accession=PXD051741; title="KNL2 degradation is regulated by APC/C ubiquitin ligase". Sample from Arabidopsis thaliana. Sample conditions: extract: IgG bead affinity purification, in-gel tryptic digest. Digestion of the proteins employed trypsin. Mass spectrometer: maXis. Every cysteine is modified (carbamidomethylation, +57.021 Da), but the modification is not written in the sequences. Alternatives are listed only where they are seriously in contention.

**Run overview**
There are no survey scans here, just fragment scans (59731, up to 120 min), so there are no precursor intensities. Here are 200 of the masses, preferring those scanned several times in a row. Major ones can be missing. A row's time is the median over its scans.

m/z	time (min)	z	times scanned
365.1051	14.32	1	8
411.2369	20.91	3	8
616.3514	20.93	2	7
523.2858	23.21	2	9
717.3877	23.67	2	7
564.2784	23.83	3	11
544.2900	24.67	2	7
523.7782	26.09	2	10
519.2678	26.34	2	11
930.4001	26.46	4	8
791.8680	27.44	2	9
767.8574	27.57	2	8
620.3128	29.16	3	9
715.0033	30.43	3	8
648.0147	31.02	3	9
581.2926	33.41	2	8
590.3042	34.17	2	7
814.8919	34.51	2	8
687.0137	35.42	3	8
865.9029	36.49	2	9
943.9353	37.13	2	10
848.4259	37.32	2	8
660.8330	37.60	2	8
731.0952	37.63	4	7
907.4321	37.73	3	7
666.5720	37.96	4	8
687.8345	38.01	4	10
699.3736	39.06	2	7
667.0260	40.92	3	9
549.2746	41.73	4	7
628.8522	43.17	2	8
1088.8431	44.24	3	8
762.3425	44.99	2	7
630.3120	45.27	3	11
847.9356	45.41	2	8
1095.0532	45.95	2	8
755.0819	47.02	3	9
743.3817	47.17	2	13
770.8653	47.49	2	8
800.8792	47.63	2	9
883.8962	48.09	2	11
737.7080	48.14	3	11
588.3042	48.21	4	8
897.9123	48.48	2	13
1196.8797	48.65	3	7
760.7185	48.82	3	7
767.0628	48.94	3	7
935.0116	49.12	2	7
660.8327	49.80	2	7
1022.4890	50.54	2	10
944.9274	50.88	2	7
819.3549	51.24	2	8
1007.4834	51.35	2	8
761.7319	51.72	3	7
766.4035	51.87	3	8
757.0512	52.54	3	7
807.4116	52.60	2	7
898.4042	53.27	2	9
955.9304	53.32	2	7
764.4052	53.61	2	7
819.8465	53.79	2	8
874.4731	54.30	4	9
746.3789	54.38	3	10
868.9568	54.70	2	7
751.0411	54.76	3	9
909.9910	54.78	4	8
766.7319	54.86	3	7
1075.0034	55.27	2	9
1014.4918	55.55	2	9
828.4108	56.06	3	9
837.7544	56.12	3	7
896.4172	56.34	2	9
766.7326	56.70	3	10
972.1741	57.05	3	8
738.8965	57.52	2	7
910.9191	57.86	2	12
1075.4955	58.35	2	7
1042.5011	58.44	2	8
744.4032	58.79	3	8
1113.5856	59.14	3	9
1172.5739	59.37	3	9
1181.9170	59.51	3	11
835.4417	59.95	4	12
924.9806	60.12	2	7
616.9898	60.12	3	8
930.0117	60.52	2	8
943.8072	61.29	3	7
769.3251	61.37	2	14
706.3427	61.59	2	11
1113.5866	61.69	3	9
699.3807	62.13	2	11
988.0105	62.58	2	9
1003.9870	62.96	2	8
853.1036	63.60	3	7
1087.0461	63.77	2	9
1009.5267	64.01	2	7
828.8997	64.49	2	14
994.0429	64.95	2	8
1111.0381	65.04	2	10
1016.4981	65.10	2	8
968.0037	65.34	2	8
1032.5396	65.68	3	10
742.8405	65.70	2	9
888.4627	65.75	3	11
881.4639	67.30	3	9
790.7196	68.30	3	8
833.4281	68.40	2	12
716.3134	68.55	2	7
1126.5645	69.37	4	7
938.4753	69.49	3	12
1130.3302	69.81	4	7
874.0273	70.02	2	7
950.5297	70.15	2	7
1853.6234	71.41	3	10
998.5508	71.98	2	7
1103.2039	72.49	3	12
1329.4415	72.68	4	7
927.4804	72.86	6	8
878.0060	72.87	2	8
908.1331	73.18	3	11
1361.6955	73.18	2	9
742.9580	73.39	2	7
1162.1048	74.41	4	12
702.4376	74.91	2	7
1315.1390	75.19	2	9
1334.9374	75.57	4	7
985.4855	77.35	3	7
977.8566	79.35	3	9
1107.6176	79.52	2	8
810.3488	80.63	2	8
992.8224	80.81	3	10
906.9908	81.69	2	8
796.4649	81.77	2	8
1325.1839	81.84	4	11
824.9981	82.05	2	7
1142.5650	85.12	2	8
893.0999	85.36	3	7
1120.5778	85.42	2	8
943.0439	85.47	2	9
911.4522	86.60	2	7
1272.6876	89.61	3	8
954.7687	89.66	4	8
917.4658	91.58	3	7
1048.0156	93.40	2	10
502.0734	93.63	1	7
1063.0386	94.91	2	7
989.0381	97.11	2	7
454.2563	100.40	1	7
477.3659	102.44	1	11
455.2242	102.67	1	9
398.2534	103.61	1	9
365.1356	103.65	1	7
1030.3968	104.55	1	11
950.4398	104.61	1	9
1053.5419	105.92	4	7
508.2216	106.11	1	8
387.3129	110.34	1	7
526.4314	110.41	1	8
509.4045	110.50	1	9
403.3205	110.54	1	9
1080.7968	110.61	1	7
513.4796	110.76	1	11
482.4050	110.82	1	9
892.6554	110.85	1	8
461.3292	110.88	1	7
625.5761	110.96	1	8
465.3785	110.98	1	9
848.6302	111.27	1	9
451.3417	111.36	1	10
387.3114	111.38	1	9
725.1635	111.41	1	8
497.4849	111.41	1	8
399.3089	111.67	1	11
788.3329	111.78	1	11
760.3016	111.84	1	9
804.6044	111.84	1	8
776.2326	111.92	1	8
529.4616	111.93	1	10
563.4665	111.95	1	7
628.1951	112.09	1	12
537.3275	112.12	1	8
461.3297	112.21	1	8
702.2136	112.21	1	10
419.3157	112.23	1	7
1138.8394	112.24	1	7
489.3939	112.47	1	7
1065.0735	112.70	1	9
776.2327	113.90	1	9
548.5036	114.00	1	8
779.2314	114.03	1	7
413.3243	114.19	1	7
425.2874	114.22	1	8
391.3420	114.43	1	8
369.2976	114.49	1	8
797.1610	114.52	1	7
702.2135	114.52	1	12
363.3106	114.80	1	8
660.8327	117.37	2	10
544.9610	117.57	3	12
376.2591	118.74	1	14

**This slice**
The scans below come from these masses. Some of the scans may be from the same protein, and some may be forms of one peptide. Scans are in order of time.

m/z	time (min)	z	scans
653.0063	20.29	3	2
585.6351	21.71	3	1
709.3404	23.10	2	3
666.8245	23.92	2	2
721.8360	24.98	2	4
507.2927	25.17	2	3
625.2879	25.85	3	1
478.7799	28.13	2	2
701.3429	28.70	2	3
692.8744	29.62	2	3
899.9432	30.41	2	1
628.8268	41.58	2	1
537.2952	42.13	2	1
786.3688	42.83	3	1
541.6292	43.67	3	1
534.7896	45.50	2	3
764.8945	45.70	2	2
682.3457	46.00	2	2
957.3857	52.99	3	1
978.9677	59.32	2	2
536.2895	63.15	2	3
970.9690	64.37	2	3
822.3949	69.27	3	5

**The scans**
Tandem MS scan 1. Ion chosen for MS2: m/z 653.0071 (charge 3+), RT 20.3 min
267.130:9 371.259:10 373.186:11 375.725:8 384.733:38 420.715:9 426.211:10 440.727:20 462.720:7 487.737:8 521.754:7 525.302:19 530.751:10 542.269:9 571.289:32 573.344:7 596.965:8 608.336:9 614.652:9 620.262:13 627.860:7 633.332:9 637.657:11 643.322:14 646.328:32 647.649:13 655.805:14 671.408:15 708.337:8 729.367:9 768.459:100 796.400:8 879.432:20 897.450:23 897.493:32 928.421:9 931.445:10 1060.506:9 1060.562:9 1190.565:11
Peak assignments: 768.459 y7+ | 384.733 y7++ | 571.289 b5+ | 897.493 y8+ | 897.450 b8+ | 879.432 b8-H2O+ | 525.302 internal PVEAK | 671.408 y6+ | 373.186 b3+ | 530.751 b9++ | 1060.506 b9+ | 1060.562 y9+ | 796.400 b7+ | 375.725 y7-H2O++ | 521.754 b9-H2O++
Best match: KPM[+15.9949]PTPQTYEPVEAKPK
How sure: fairly confident
Protein: DUF7081 domain-containing protein (At3g22520, A0A5S9XF08)

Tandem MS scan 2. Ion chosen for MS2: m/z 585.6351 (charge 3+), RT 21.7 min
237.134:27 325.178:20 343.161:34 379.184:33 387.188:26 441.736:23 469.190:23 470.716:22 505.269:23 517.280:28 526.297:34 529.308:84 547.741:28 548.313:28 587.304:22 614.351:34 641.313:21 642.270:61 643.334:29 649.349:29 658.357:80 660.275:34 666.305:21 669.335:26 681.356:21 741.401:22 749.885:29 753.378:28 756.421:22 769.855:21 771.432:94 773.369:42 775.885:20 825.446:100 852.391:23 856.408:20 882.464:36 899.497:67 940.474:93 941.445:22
Peak assignments: 771.432 y6+ | 529.308 y4+ | 658.357 y5+ | 899.497 y7+ | 642.270 b6-H2O+ | 882.464 y7-NH3+ | 660.275 b6+ | 548.313 y9++ | 441.736 y7-NH3++ | 641.313 y5-NH3+ | 856.408 b8+
Best match: EKDTADPVQIEPERK
How sure: fairly confident
Protein: Protein IQ-DOMAIN 28 (IQD28, Q8GZ87)

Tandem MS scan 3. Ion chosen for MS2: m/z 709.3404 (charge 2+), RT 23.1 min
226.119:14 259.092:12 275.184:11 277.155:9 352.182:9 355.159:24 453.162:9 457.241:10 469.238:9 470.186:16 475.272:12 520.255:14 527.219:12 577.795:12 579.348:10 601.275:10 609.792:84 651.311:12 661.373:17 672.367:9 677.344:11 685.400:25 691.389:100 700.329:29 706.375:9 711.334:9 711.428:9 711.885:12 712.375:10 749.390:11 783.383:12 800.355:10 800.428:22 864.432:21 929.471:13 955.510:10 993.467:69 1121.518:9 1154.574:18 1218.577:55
Peak assignments: 609.792 y10++ | 993.467 y8+ | 1218.577 y10+ | 700.329 precursor-H2O++ | 685.400 y6-CH4SO+ | 355.159 internal PQE | 800.428 y7-CH4SO+ | 864.432 y7+ | 1154.574 y10-CH4SO+ | 470.186 internal PQED | 929.471 y8-CH4SO+ | 577.795 y10-CH4SO++ | 749.390 y6+ | 677.344 precursor-CH4SO++ | 601.275 y10-NH3++ | 1121.518 y9+
Best match: QAPQEDSQM[+15.9949]LVR
How sure: tentative
Lower-ranked matches: QAPQEDSQM[+15.9949]IVR [tentative]
Protein: Protein transport protein SEC23 F (SEC23F, Q8VXX0) (or a close relative)

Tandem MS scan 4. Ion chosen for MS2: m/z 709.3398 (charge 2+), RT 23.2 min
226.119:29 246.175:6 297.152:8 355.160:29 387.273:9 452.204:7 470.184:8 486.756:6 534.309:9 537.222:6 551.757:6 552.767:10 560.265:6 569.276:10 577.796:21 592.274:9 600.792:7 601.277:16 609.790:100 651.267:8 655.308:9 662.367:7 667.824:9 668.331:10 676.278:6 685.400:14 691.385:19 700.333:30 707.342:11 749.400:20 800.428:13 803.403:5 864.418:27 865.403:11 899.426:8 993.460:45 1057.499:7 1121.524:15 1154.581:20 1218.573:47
Peak assignments: 609.790 y10++ | 1218.573 y10+ | 993.460 y8+ | 700.333 precursor-H2O++ | 226.119 internal PQ | 355.160 internal PQE | 864.418 y7+ | 577.796 y10-CH4SO++ | 1154.581 y10-CH4SO+ | 749.400 y6+ | 601.277 y10-NH3++ | 1121.524 y9+ | 685.400 y6-CH4SO+ | 800.428 y7-CH4SO+ | 387.273 y3+ | 534.309 y4+ | 297.152 b3+ | 651.267 b6-H2O+ | 470.184 internal PQED | 662.367 y5+ | 600.792 y10-H2O++ | 537.222 b5-NH3+
Best match: QAPQEDSQM[+15.9949]LVR
How sure: tentative
Lower-ranked matches: QAPQEDSQM[+15.9949]IVR [tentative]
Protein: Protein transport protein SEC23 F (SEC23F, Q8VXX0) (or a close relative)

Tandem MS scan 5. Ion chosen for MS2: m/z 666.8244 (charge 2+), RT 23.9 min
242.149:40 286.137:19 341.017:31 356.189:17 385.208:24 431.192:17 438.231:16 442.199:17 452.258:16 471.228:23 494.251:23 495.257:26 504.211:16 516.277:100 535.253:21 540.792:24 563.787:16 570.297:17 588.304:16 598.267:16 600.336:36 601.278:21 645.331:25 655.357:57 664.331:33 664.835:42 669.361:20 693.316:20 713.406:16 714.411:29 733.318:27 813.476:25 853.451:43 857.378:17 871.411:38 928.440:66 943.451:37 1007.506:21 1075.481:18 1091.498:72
Peak assignments: 516.277 y5+ | 1091.498 y10+ | 928.440 y9+ | 242.149 b2+ | 871.411 y8+ | 645.331 y6+ | 601.278 y11-H2O++
Best match: IQYGPEEPNSAK
How sure: fairly confident
Protein: Protein IQ-DOMAIN 28 (IQD28, Q8GZ87)

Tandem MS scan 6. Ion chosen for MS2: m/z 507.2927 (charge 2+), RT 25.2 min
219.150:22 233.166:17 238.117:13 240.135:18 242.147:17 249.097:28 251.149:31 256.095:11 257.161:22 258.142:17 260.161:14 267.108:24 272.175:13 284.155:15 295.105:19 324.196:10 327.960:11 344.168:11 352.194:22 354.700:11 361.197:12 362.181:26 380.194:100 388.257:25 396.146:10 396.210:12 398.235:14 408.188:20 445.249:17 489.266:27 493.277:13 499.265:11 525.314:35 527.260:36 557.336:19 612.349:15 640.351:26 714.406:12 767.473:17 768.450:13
Peak assignments: none made
Best match: unidentified

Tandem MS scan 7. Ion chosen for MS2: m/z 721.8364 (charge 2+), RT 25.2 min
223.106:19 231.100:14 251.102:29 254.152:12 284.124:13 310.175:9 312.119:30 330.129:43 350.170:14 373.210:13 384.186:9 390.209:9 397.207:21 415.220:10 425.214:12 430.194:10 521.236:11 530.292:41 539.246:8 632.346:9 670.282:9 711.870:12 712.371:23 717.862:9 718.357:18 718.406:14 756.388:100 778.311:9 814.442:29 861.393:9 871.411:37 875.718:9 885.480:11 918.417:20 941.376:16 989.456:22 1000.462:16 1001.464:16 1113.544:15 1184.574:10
Peak assignments: 756.388 y7+ | 330.129 b3+ | 530.292 y5+ | 871.411 y8+ | 312.119 b3-H2O+ | 1001.464 y9+ iso1 | 1000.462 y9+ | 1113.544 y10+ | 231.100 a2+ | 1184.574 y11+ | 384.186 internal PSQA | 539.246 internal PEPSQ
Best match: EEAIEDPEPSQAK
How sure: confident
Protein: DUF7081 domain-containing protein (At3g22520, A0A5S9XF08)

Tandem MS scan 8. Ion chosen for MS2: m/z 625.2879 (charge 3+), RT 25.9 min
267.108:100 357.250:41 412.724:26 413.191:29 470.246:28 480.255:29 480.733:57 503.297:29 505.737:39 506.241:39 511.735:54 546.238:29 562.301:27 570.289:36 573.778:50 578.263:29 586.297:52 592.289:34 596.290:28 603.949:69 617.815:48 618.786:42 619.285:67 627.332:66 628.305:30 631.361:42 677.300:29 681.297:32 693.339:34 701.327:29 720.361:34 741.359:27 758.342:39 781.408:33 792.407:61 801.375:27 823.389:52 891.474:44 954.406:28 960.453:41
Peak assignments: 267.108 b2+ | 619.285 precursor-H2O+++ | 480.733 y8++ | 823.389 y7+ | 960.453 y8+
Best match: HEGATVTM[+15.9949]AHFDSAIDR
How sure: tentative
Protein: ATP-dependent zinc metalloprotease FTSH 10, mitochondrial (FTSH10, Q8VZI8), if the peptide is right

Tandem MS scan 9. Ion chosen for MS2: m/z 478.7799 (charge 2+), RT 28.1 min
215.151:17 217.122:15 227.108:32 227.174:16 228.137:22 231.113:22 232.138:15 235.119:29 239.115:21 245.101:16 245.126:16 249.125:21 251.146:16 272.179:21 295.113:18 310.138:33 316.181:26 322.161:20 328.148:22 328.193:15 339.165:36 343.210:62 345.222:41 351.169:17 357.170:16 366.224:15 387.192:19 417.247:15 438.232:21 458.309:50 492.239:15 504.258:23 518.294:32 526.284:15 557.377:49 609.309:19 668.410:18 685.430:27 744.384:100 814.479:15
Peak assignments: 458.309 y4+ | 557.377 y5+ | 345.222 y3+ | 685.430 y6+ | 668.410 y6-NH3+ | 814.479 y7+ | 232.138 y2+ | 328.193 y3-NH3+
Best match: AAEQVLIGR
How sure: confident
Protein: ATP-dependent zinc metalloprotease FTSH 10, mitochondrial (FTSH10, Q8VZI8)

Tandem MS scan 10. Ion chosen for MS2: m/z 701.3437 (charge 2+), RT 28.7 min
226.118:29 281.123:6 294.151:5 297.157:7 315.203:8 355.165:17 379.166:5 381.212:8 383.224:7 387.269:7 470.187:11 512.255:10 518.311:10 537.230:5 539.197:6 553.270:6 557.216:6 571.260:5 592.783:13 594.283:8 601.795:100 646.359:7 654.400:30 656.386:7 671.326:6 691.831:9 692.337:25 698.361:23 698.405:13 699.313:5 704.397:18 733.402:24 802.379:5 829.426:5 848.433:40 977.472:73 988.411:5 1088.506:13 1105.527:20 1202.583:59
Peak assignments: 601.795 y10++ | 977.472 y8+ | 1202.583 y10+ | 848.433 y7+ | 226.118 internal PQ | 692.337 precursor-H2O++ | 733.402 y6+ | 1105.527 y9+ | 1088.506 y9-NH3+ | 592.783 y10-H2O++ | 470.187 internal PQED | 518.311 y4+ | 297.157 b3+ | 387.269 y3+ | 557.216 internal PQEDS | 553.270 y9++ | 537.230 b5-NH3+
Best match: QAPQEDSQMLVR
How sure: tentative
Lower-ranked matches: QAPQEDSQMIVR [tentative]
Protein: Protein transport protein SEC23 F (SEC23F, Q8VXX0) (or a close relative)

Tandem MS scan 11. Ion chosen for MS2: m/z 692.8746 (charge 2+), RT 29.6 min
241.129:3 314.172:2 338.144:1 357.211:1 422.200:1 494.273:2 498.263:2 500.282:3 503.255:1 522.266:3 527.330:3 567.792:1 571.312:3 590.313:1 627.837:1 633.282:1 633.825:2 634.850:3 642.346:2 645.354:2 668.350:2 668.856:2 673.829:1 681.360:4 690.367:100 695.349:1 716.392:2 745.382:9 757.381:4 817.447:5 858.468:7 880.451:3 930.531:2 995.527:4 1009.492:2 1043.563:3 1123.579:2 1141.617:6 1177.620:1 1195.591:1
Peak assignments: 1141.617 y10+ | 817.447 y7+ | 571.312 y10++ | 930.531 y8+ | 645.354 y5+ | 716.392 y6+
Best match: KDPNLTAEEIVR
How sure: fairly confident
Protein: DUF7081 domain-containing protein (At3g22520, A0A5S9XF08)

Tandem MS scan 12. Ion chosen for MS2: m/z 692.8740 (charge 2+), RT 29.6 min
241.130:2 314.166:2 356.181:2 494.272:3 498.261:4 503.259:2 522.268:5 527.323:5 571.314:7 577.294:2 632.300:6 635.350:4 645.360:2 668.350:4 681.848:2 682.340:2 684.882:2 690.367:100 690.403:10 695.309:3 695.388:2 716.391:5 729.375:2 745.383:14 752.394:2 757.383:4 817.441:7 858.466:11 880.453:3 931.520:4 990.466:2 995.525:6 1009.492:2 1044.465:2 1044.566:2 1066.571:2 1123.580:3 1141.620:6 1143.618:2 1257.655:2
Same precursor as scan 11 and at about the same time. The peaks in common include that scan's y5+, y6+, y7+, y10+ and y10++.
Peak assignments: 571.314 y10++ | 817.441 y7+ | 1141.620 y10+ | 716.391 y6+ | 645.360 y5+ | 1044.566 y9+
Best match: KDPNLTAEEIVR
How sure: fairly confident
Protein: DUF7081 domain-containing protein (At3g22520, A0A5S9XF08)

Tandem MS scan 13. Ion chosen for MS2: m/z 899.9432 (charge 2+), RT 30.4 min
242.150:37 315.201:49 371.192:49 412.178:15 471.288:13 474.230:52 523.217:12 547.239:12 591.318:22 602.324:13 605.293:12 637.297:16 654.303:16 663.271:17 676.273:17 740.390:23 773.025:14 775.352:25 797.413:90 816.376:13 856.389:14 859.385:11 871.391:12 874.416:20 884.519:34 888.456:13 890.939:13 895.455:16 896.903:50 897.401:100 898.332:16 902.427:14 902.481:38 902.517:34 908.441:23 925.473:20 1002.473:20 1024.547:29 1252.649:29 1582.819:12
Peak assignments: 797.413 y9+ | 315.201 y3+ | 1252.649 y13+ | 1024.547 y11+ | 775.352 b7+ | 908.441 y10-NH3+ | 740.390 y8+ | 925.473 y10+ | 1002.473 b9+ | 874.416 b8+ | 676.273 b6+ | 856.389 b8-H2O+ | 890.939 precursor-H2O++ | 471.288 y5+ | 547.239 b5+
Best match: SQTTEEVVQGPGN[+0.9840]GVPAK
How sure: fairly confident
Protein: ATP-dependent zinc metalloprotease FTSH 10, mitochondrial (FTSH10, Q8VZI8)

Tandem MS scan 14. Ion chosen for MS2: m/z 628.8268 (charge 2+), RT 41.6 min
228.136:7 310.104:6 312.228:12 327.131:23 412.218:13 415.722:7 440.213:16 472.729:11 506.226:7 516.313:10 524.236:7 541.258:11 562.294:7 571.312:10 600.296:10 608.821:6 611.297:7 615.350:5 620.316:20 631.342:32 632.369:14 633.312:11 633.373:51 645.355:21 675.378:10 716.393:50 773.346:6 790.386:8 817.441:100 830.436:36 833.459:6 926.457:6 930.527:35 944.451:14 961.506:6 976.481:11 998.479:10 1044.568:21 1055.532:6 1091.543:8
Against scan 12, this peptide measures about 128.09 Da lighter. The peaks in common include that scan's y5+, y6+, y7+, y9+ and y10++.
Peak assignments: 817.441 y7+ | 716.393 y6+ | 930.527 y8+ | 327.131 b3+ | 645.355 y5+ | 1044.568 y9+ | 620.316 precursor-NH3++ | 440.213 b4+ | 412.218 a4+ | 541.258 b5+ | 516.313 y4+ | 571.312 y10++ | 524.236 b5-NH3+ | 228.136 internal NL | 310.104 b3-NH3+
Best match: DPNLTAEEIVR
How sure: confident
Protein: DUF7081 domain-containing protein (At3g22520, A0A5S9XF08)

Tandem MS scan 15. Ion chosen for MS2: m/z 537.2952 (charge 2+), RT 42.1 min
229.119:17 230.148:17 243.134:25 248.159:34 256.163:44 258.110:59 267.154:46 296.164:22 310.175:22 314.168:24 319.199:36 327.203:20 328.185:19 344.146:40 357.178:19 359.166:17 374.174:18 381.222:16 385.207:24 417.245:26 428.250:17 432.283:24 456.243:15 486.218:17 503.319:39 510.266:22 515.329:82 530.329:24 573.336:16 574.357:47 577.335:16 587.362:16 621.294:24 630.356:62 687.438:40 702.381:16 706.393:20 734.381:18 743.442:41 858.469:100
Peak assignments: 258.110 b3+ | 574.357 y6+ | 687.438 y7+ | 503.319 y5+ | 319.199 y3+ | 248.159 y2+ | 385.207 internal AAEI | 432.283 y4+ | 327.203 internal AALA | 230.148 y2-H2O+
Best match: DAAEIAALATK
How sure: confident
Protein: DUF7081 domain-containing protein (At3g22520, A0A5S9XF08)

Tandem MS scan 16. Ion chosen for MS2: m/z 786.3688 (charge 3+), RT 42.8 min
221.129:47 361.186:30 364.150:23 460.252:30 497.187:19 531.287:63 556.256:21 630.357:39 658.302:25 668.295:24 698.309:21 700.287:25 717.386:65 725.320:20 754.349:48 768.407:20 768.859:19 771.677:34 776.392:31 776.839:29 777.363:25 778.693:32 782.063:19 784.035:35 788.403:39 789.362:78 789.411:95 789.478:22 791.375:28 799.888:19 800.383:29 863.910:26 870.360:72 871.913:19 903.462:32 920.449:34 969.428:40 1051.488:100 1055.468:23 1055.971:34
Peak assignments: none made
Best match: no confident match

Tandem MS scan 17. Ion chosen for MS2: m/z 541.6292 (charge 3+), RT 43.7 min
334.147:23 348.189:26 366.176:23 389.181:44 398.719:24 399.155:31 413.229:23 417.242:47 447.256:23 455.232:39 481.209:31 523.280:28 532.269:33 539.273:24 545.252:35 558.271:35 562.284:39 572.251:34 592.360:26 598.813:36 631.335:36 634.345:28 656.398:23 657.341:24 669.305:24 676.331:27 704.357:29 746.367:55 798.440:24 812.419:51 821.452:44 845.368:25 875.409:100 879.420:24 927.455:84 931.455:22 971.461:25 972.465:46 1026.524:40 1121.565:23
Peak assignments: 927.455 y8+ | 1026.524 y9+ | 562.284 y5+ | 598.813 y11++ | 545.252 y5-NH3+ | 348.189 y3+ | 366.176 internal DHI | 447.256 y4+
Best match: LLEAGLVDHIDVSNK
How sure: confident
Protein: ATP-dependent zinc metalloprotease FTSH 10, mitochondrial (FTSH10, Q8VZI8)

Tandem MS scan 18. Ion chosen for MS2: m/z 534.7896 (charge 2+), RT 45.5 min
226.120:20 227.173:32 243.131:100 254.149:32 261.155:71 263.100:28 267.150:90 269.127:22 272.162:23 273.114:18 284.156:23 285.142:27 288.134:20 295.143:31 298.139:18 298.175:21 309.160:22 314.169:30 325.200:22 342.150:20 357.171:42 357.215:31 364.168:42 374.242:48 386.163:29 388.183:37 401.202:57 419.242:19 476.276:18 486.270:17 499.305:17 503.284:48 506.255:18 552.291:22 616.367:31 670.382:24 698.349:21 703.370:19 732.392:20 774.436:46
Peak assignments: 267.150 a2+ | 261.155 y2+ | 401.202 internal SALE | 374.242 y3+ | 503.284 y4+ | 774.436 y7+ | 364.168 b3-H2O+ | 254.149 internal SAL-H2O | 295.143 b2+ | 357.215 y3-NH3+ | 616.367 y5+ | 314.169 internal ALE | 670.382 y6-NH3+ | 272.162 internal SAL
Best match: FFSALELNK
How sure: confident
Protein: DUF7081 domain-containing protein (At3g22520, A0A5S9XF08)

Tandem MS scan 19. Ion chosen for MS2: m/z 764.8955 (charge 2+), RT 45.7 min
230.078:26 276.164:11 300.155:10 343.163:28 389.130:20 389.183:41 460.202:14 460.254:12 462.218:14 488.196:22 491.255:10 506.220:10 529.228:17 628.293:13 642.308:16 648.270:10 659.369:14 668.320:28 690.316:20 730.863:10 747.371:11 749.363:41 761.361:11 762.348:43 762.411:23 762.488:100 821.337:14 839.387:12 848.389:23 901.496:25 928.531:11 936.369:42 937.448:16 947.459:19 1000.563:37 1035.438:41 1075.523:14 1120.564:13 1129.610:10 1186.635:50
Peak assignments: 1186.635 y11+ | 1000.563 y9+ | 343.163 b3+ | 230.078 b2+ | 901.496 y8+ | 529.228 b5+ | 659.369 y6+ | 628.293 b6+ | 300.155 internal LGE | 1129.610 y10+
Best match: NDLGEVELEQAAIK
How sure: fairly confident
Protein: Protein IQ-DOMAIN 28 (IQD28, Q8GZ87)

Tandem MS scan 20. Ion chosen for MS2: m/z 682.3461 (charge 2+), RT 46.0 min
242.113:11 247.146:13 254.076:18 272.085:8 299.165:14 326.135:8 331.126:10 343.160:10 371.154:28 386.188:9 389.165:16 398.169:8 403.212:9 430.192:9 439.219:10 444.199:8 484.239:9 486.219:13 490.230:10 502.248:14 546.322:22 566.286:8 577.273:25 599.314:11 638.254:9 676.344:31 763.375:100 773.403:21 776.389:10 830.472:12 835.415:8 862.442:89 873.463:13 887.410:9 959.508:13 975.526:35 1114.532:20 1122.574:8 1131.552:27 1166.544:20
Peak assignments: 763.375 y7+ | 862.442 y8+ | 975.526 y9+ | 676.344 y6+ | 371.154 b4-H2O+ | 577.273 y5+ | 389.165 b4+ | 502.248 b5+ | 484.239 b5-H2O+ | 386.188 y3-NH3+ | 403.212 y3+ | 272.085 b3-H2O+
Best match: DSSVLVSVSSPMR
How sure: confident
Protein: DUF7081 domain-containing protein (At3g22520, A0A5S9XF08)

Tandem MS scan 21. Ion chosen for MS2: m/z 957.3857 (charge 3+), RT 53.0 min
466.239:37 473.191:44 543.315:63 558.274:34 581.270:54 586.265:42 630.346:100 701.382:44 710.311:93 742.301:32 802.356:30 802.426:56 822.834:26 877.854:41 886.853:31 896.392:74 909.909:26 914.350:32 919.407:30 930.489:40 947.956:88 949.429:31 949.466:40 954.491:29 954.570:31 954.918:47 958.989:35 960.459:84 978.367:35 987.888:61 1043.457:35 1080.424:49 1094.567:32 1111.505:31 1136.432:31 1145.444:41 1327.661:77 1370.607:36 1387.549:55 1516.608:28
Peak assignments: 710.311 y6+ | 896.392 y7+ | 987.888 b17++ | 1387.549 y11+ | 581.270 y5+ | 1080.424 b10-H2O+ | 877.854 y14-H2O++ | 1145.444 b19++ | 466.239 y4+ | 1043.457 y8+ | 742.301 b13++ | 914.350 b16++ | 1136.432 b19-H2O++ | 886.853 y14++ | 1516.608 y12+ | 822.834 y13++
Best match: ENDSDHLDATQQENDDFWEN[+0.9840]GFSR
How sure: fairly confident
Protein: DUF7081 domain-containing protein (At3g22520, A0A5S9XF08)

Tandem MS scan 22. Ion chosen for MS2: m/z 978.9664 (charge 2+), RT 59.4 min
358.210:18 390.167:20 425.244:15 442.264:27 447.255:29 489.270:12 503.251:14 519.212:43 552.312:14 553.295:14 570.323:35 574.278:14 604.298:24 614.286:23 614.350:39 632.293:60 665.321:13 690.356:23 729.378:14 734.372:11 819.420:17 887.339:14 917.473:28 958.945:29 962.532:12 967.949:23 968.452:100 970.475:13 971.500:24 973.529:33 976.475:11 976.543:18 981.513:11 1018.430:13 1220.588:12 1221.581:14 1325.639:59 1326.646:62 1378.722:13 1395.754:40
Peak assignments: 1326.646 y11+ iso1 | 632.293 b5+ | 1325.639 y11+ | 519.212 b4+ | 604.298 a5+ | 614.286 b5-H2O+ | 390.167 b3+ | 665.321 y5+
Best match: LM[+15.9949]EEIPTFSEVFQENK
How sure: fairly confident
Protein: DUF7081 domain-containing protein (At3g22520, A0A5S9XF08)

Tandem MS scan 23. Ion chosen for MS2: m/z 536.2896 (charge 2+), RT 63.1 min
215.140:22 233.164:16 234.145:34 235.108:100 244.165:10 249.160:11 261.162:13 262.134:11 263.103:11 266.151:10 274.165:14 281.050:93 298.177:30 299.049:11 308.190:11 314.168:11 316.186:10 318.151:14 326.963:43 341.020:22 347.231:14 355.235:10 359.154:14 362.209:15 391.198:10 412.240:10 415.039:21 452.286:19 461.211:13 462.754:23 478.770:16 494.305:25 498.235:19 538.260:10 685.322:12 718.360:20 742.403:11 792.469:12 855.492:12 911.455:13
Peak assignments: 235.108 a2+ | 234.145 y2+ | 298.177 internal TTL-H2O | 494.305 y4+ | 478.770 y8++ | 362.209 internal TLF | 347.231 y3+ | 263.103 b2+ | 316.186 internal TTL
Best match: DFTTLFLSK
How sure: confident
Protein: DUF7081 domain-containing protein (At3g22520, A0A5S9XF08)

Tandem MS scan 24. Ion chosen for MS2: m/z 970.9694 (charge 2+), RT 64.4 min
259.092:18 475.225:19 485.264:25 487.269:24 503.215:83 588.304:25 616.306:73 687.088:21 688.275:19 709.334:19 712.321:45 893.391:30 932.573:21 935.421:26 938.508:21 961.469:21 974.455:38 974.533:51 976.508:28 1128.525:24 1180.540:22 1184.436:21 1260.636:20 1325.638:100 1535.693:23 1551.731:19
Compared with scan 22, the neutral mass is about 15.99 Da lighter. The peaks in common include scan 22's y11+. Shifted by that mass: that scan's b4+ to 503.215, b5+ to 616.306.
Peak assignments: 1325.638 y11+ | 503.215 b4+ | 616.306 b5+ | 588.304 a5+ | 961.469 b8+ | 1551.731 b13+
Best match: LMEEIPTFSEVFQENK
How sure: fairly confident
Protein: DUF7081 domain-containing protein (At3g22520, A0A5S9XF08)

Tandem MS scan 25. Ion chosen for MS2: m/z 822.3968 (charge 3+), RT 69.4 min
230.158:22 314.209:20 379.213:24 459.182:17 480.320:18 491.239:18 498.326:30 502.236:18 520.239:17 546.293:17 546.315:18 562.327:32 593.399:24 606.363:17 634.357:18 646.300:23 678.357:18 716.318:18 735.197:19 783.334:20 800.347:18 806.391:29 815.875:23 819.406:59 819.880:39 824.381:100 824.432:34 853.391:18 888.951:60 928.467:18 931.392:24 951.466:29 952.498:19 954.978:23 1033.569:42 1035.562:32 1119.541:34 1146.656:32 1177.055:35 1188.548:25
Peak assignments: none made
Best match: no confident match

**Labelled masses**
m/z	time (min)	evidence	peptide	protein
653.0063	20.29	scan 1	KPM[+15.9949]PTPQTYEPVEAKPK	DUF7081 domain-containing protein (A0A5S9XF08)
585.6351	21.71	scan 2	EKDTADPVQIEPERK	IQD28
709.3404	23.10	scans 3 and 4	QAPQEDSQM[+15.9949]LVR (I or L uncertain)	SEC23F (or a close relative)
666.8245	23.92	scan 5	IQYGPEEPNSAK	IQD28
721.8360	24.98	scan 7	EEAIEDPEPSQAK	DUF7081 domain-containing protein (A0A5S9XF08)
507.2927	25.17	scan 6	not assigned	-
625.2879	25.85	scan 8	HEGATVTM[+15.9949]AHFDSAIDR (uncertain)	FTSH10, if the peptide is right
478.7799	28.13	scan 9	AAEQVLIGR	FTSH10
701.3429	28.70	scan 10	QAPQEDSQMLVR (I or L uncertain)	SEC23F (or a close relative)
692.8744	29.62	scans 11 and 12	KDPNLTAEEIVR	DUF7081 domain-containing protein (A0A5S9XF08)
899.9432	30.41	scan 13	SQTTEEVVQGPGN[+0.9840]GVPAK	FTSH10
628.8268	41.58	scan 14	DPNLTAEEIVR	DUF7081 domain-containing protein (A0A5S9XF08)
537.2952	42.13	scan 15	DAAEIAALATK	DUF7081 domain-containing protein (A0A5S9XF08)
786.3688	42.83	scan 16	not assigned	-
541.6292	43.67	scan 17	LLEAGLVDHIDVSNK	FTSH10
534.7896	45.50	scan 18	FFSALELNK	DUF7081 domain-containing protein (A0A5S9XF08)
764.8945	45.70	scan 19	NDLGEVELEQAAIK	IQD28
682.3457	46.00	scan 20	DSSVLVSVSSPMR	DUF7081 domain-containing protein (A0A5S9XF08)
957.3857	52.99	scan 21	ENDSDHLDATQQENDDFWEN[+0.9840]GFSR	DUF7081 domain-containing protein (A0A5S9XF08)
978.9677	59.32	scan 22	LM[+15.9949]EEIPTFSEVFQENK	DUF7081 domain-containing protein (A0A5S9XF08)
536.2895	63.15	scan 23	DFTTLFLSK	DUF7081 domain-containing protein (A0A5S9XF08)
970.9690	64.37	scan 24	LMEEIPTFSEVFQENK	DUF7081 domain-containing protein (A0A5S9XF08)
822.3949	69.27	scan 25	not assigned	-

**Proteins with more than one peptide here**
- Scans 1, 7, 11, 12, 14, 15, 18, 20, 21, 22, 23 and 24: 10 peptides of DUF7081 domain-containing protein (At3g22520, A0A5S9XF08). These scans cover residues 44-80, 241-257, 386-398, 416-435, 438-449, 452-467 and 476-484 of its 600 residues.
- Scans 2, 5 and 19: 3 peptides of Protein IQ-DOMAIN 28 (IQD28, Q8GZ87). These scans cover residues 86-99, 211-222 and 430-444 of its 664 residues.
- Scans 9, 13 and 17: 3 peptides of ATP-dependent zinc metalloprotease FTSH 10, mitochondrial (FTSH10, Q8VZI8). These scans cover residues 172-186, 199-216 and 652-660 of its 813 residues. Scan 8 may belong here too.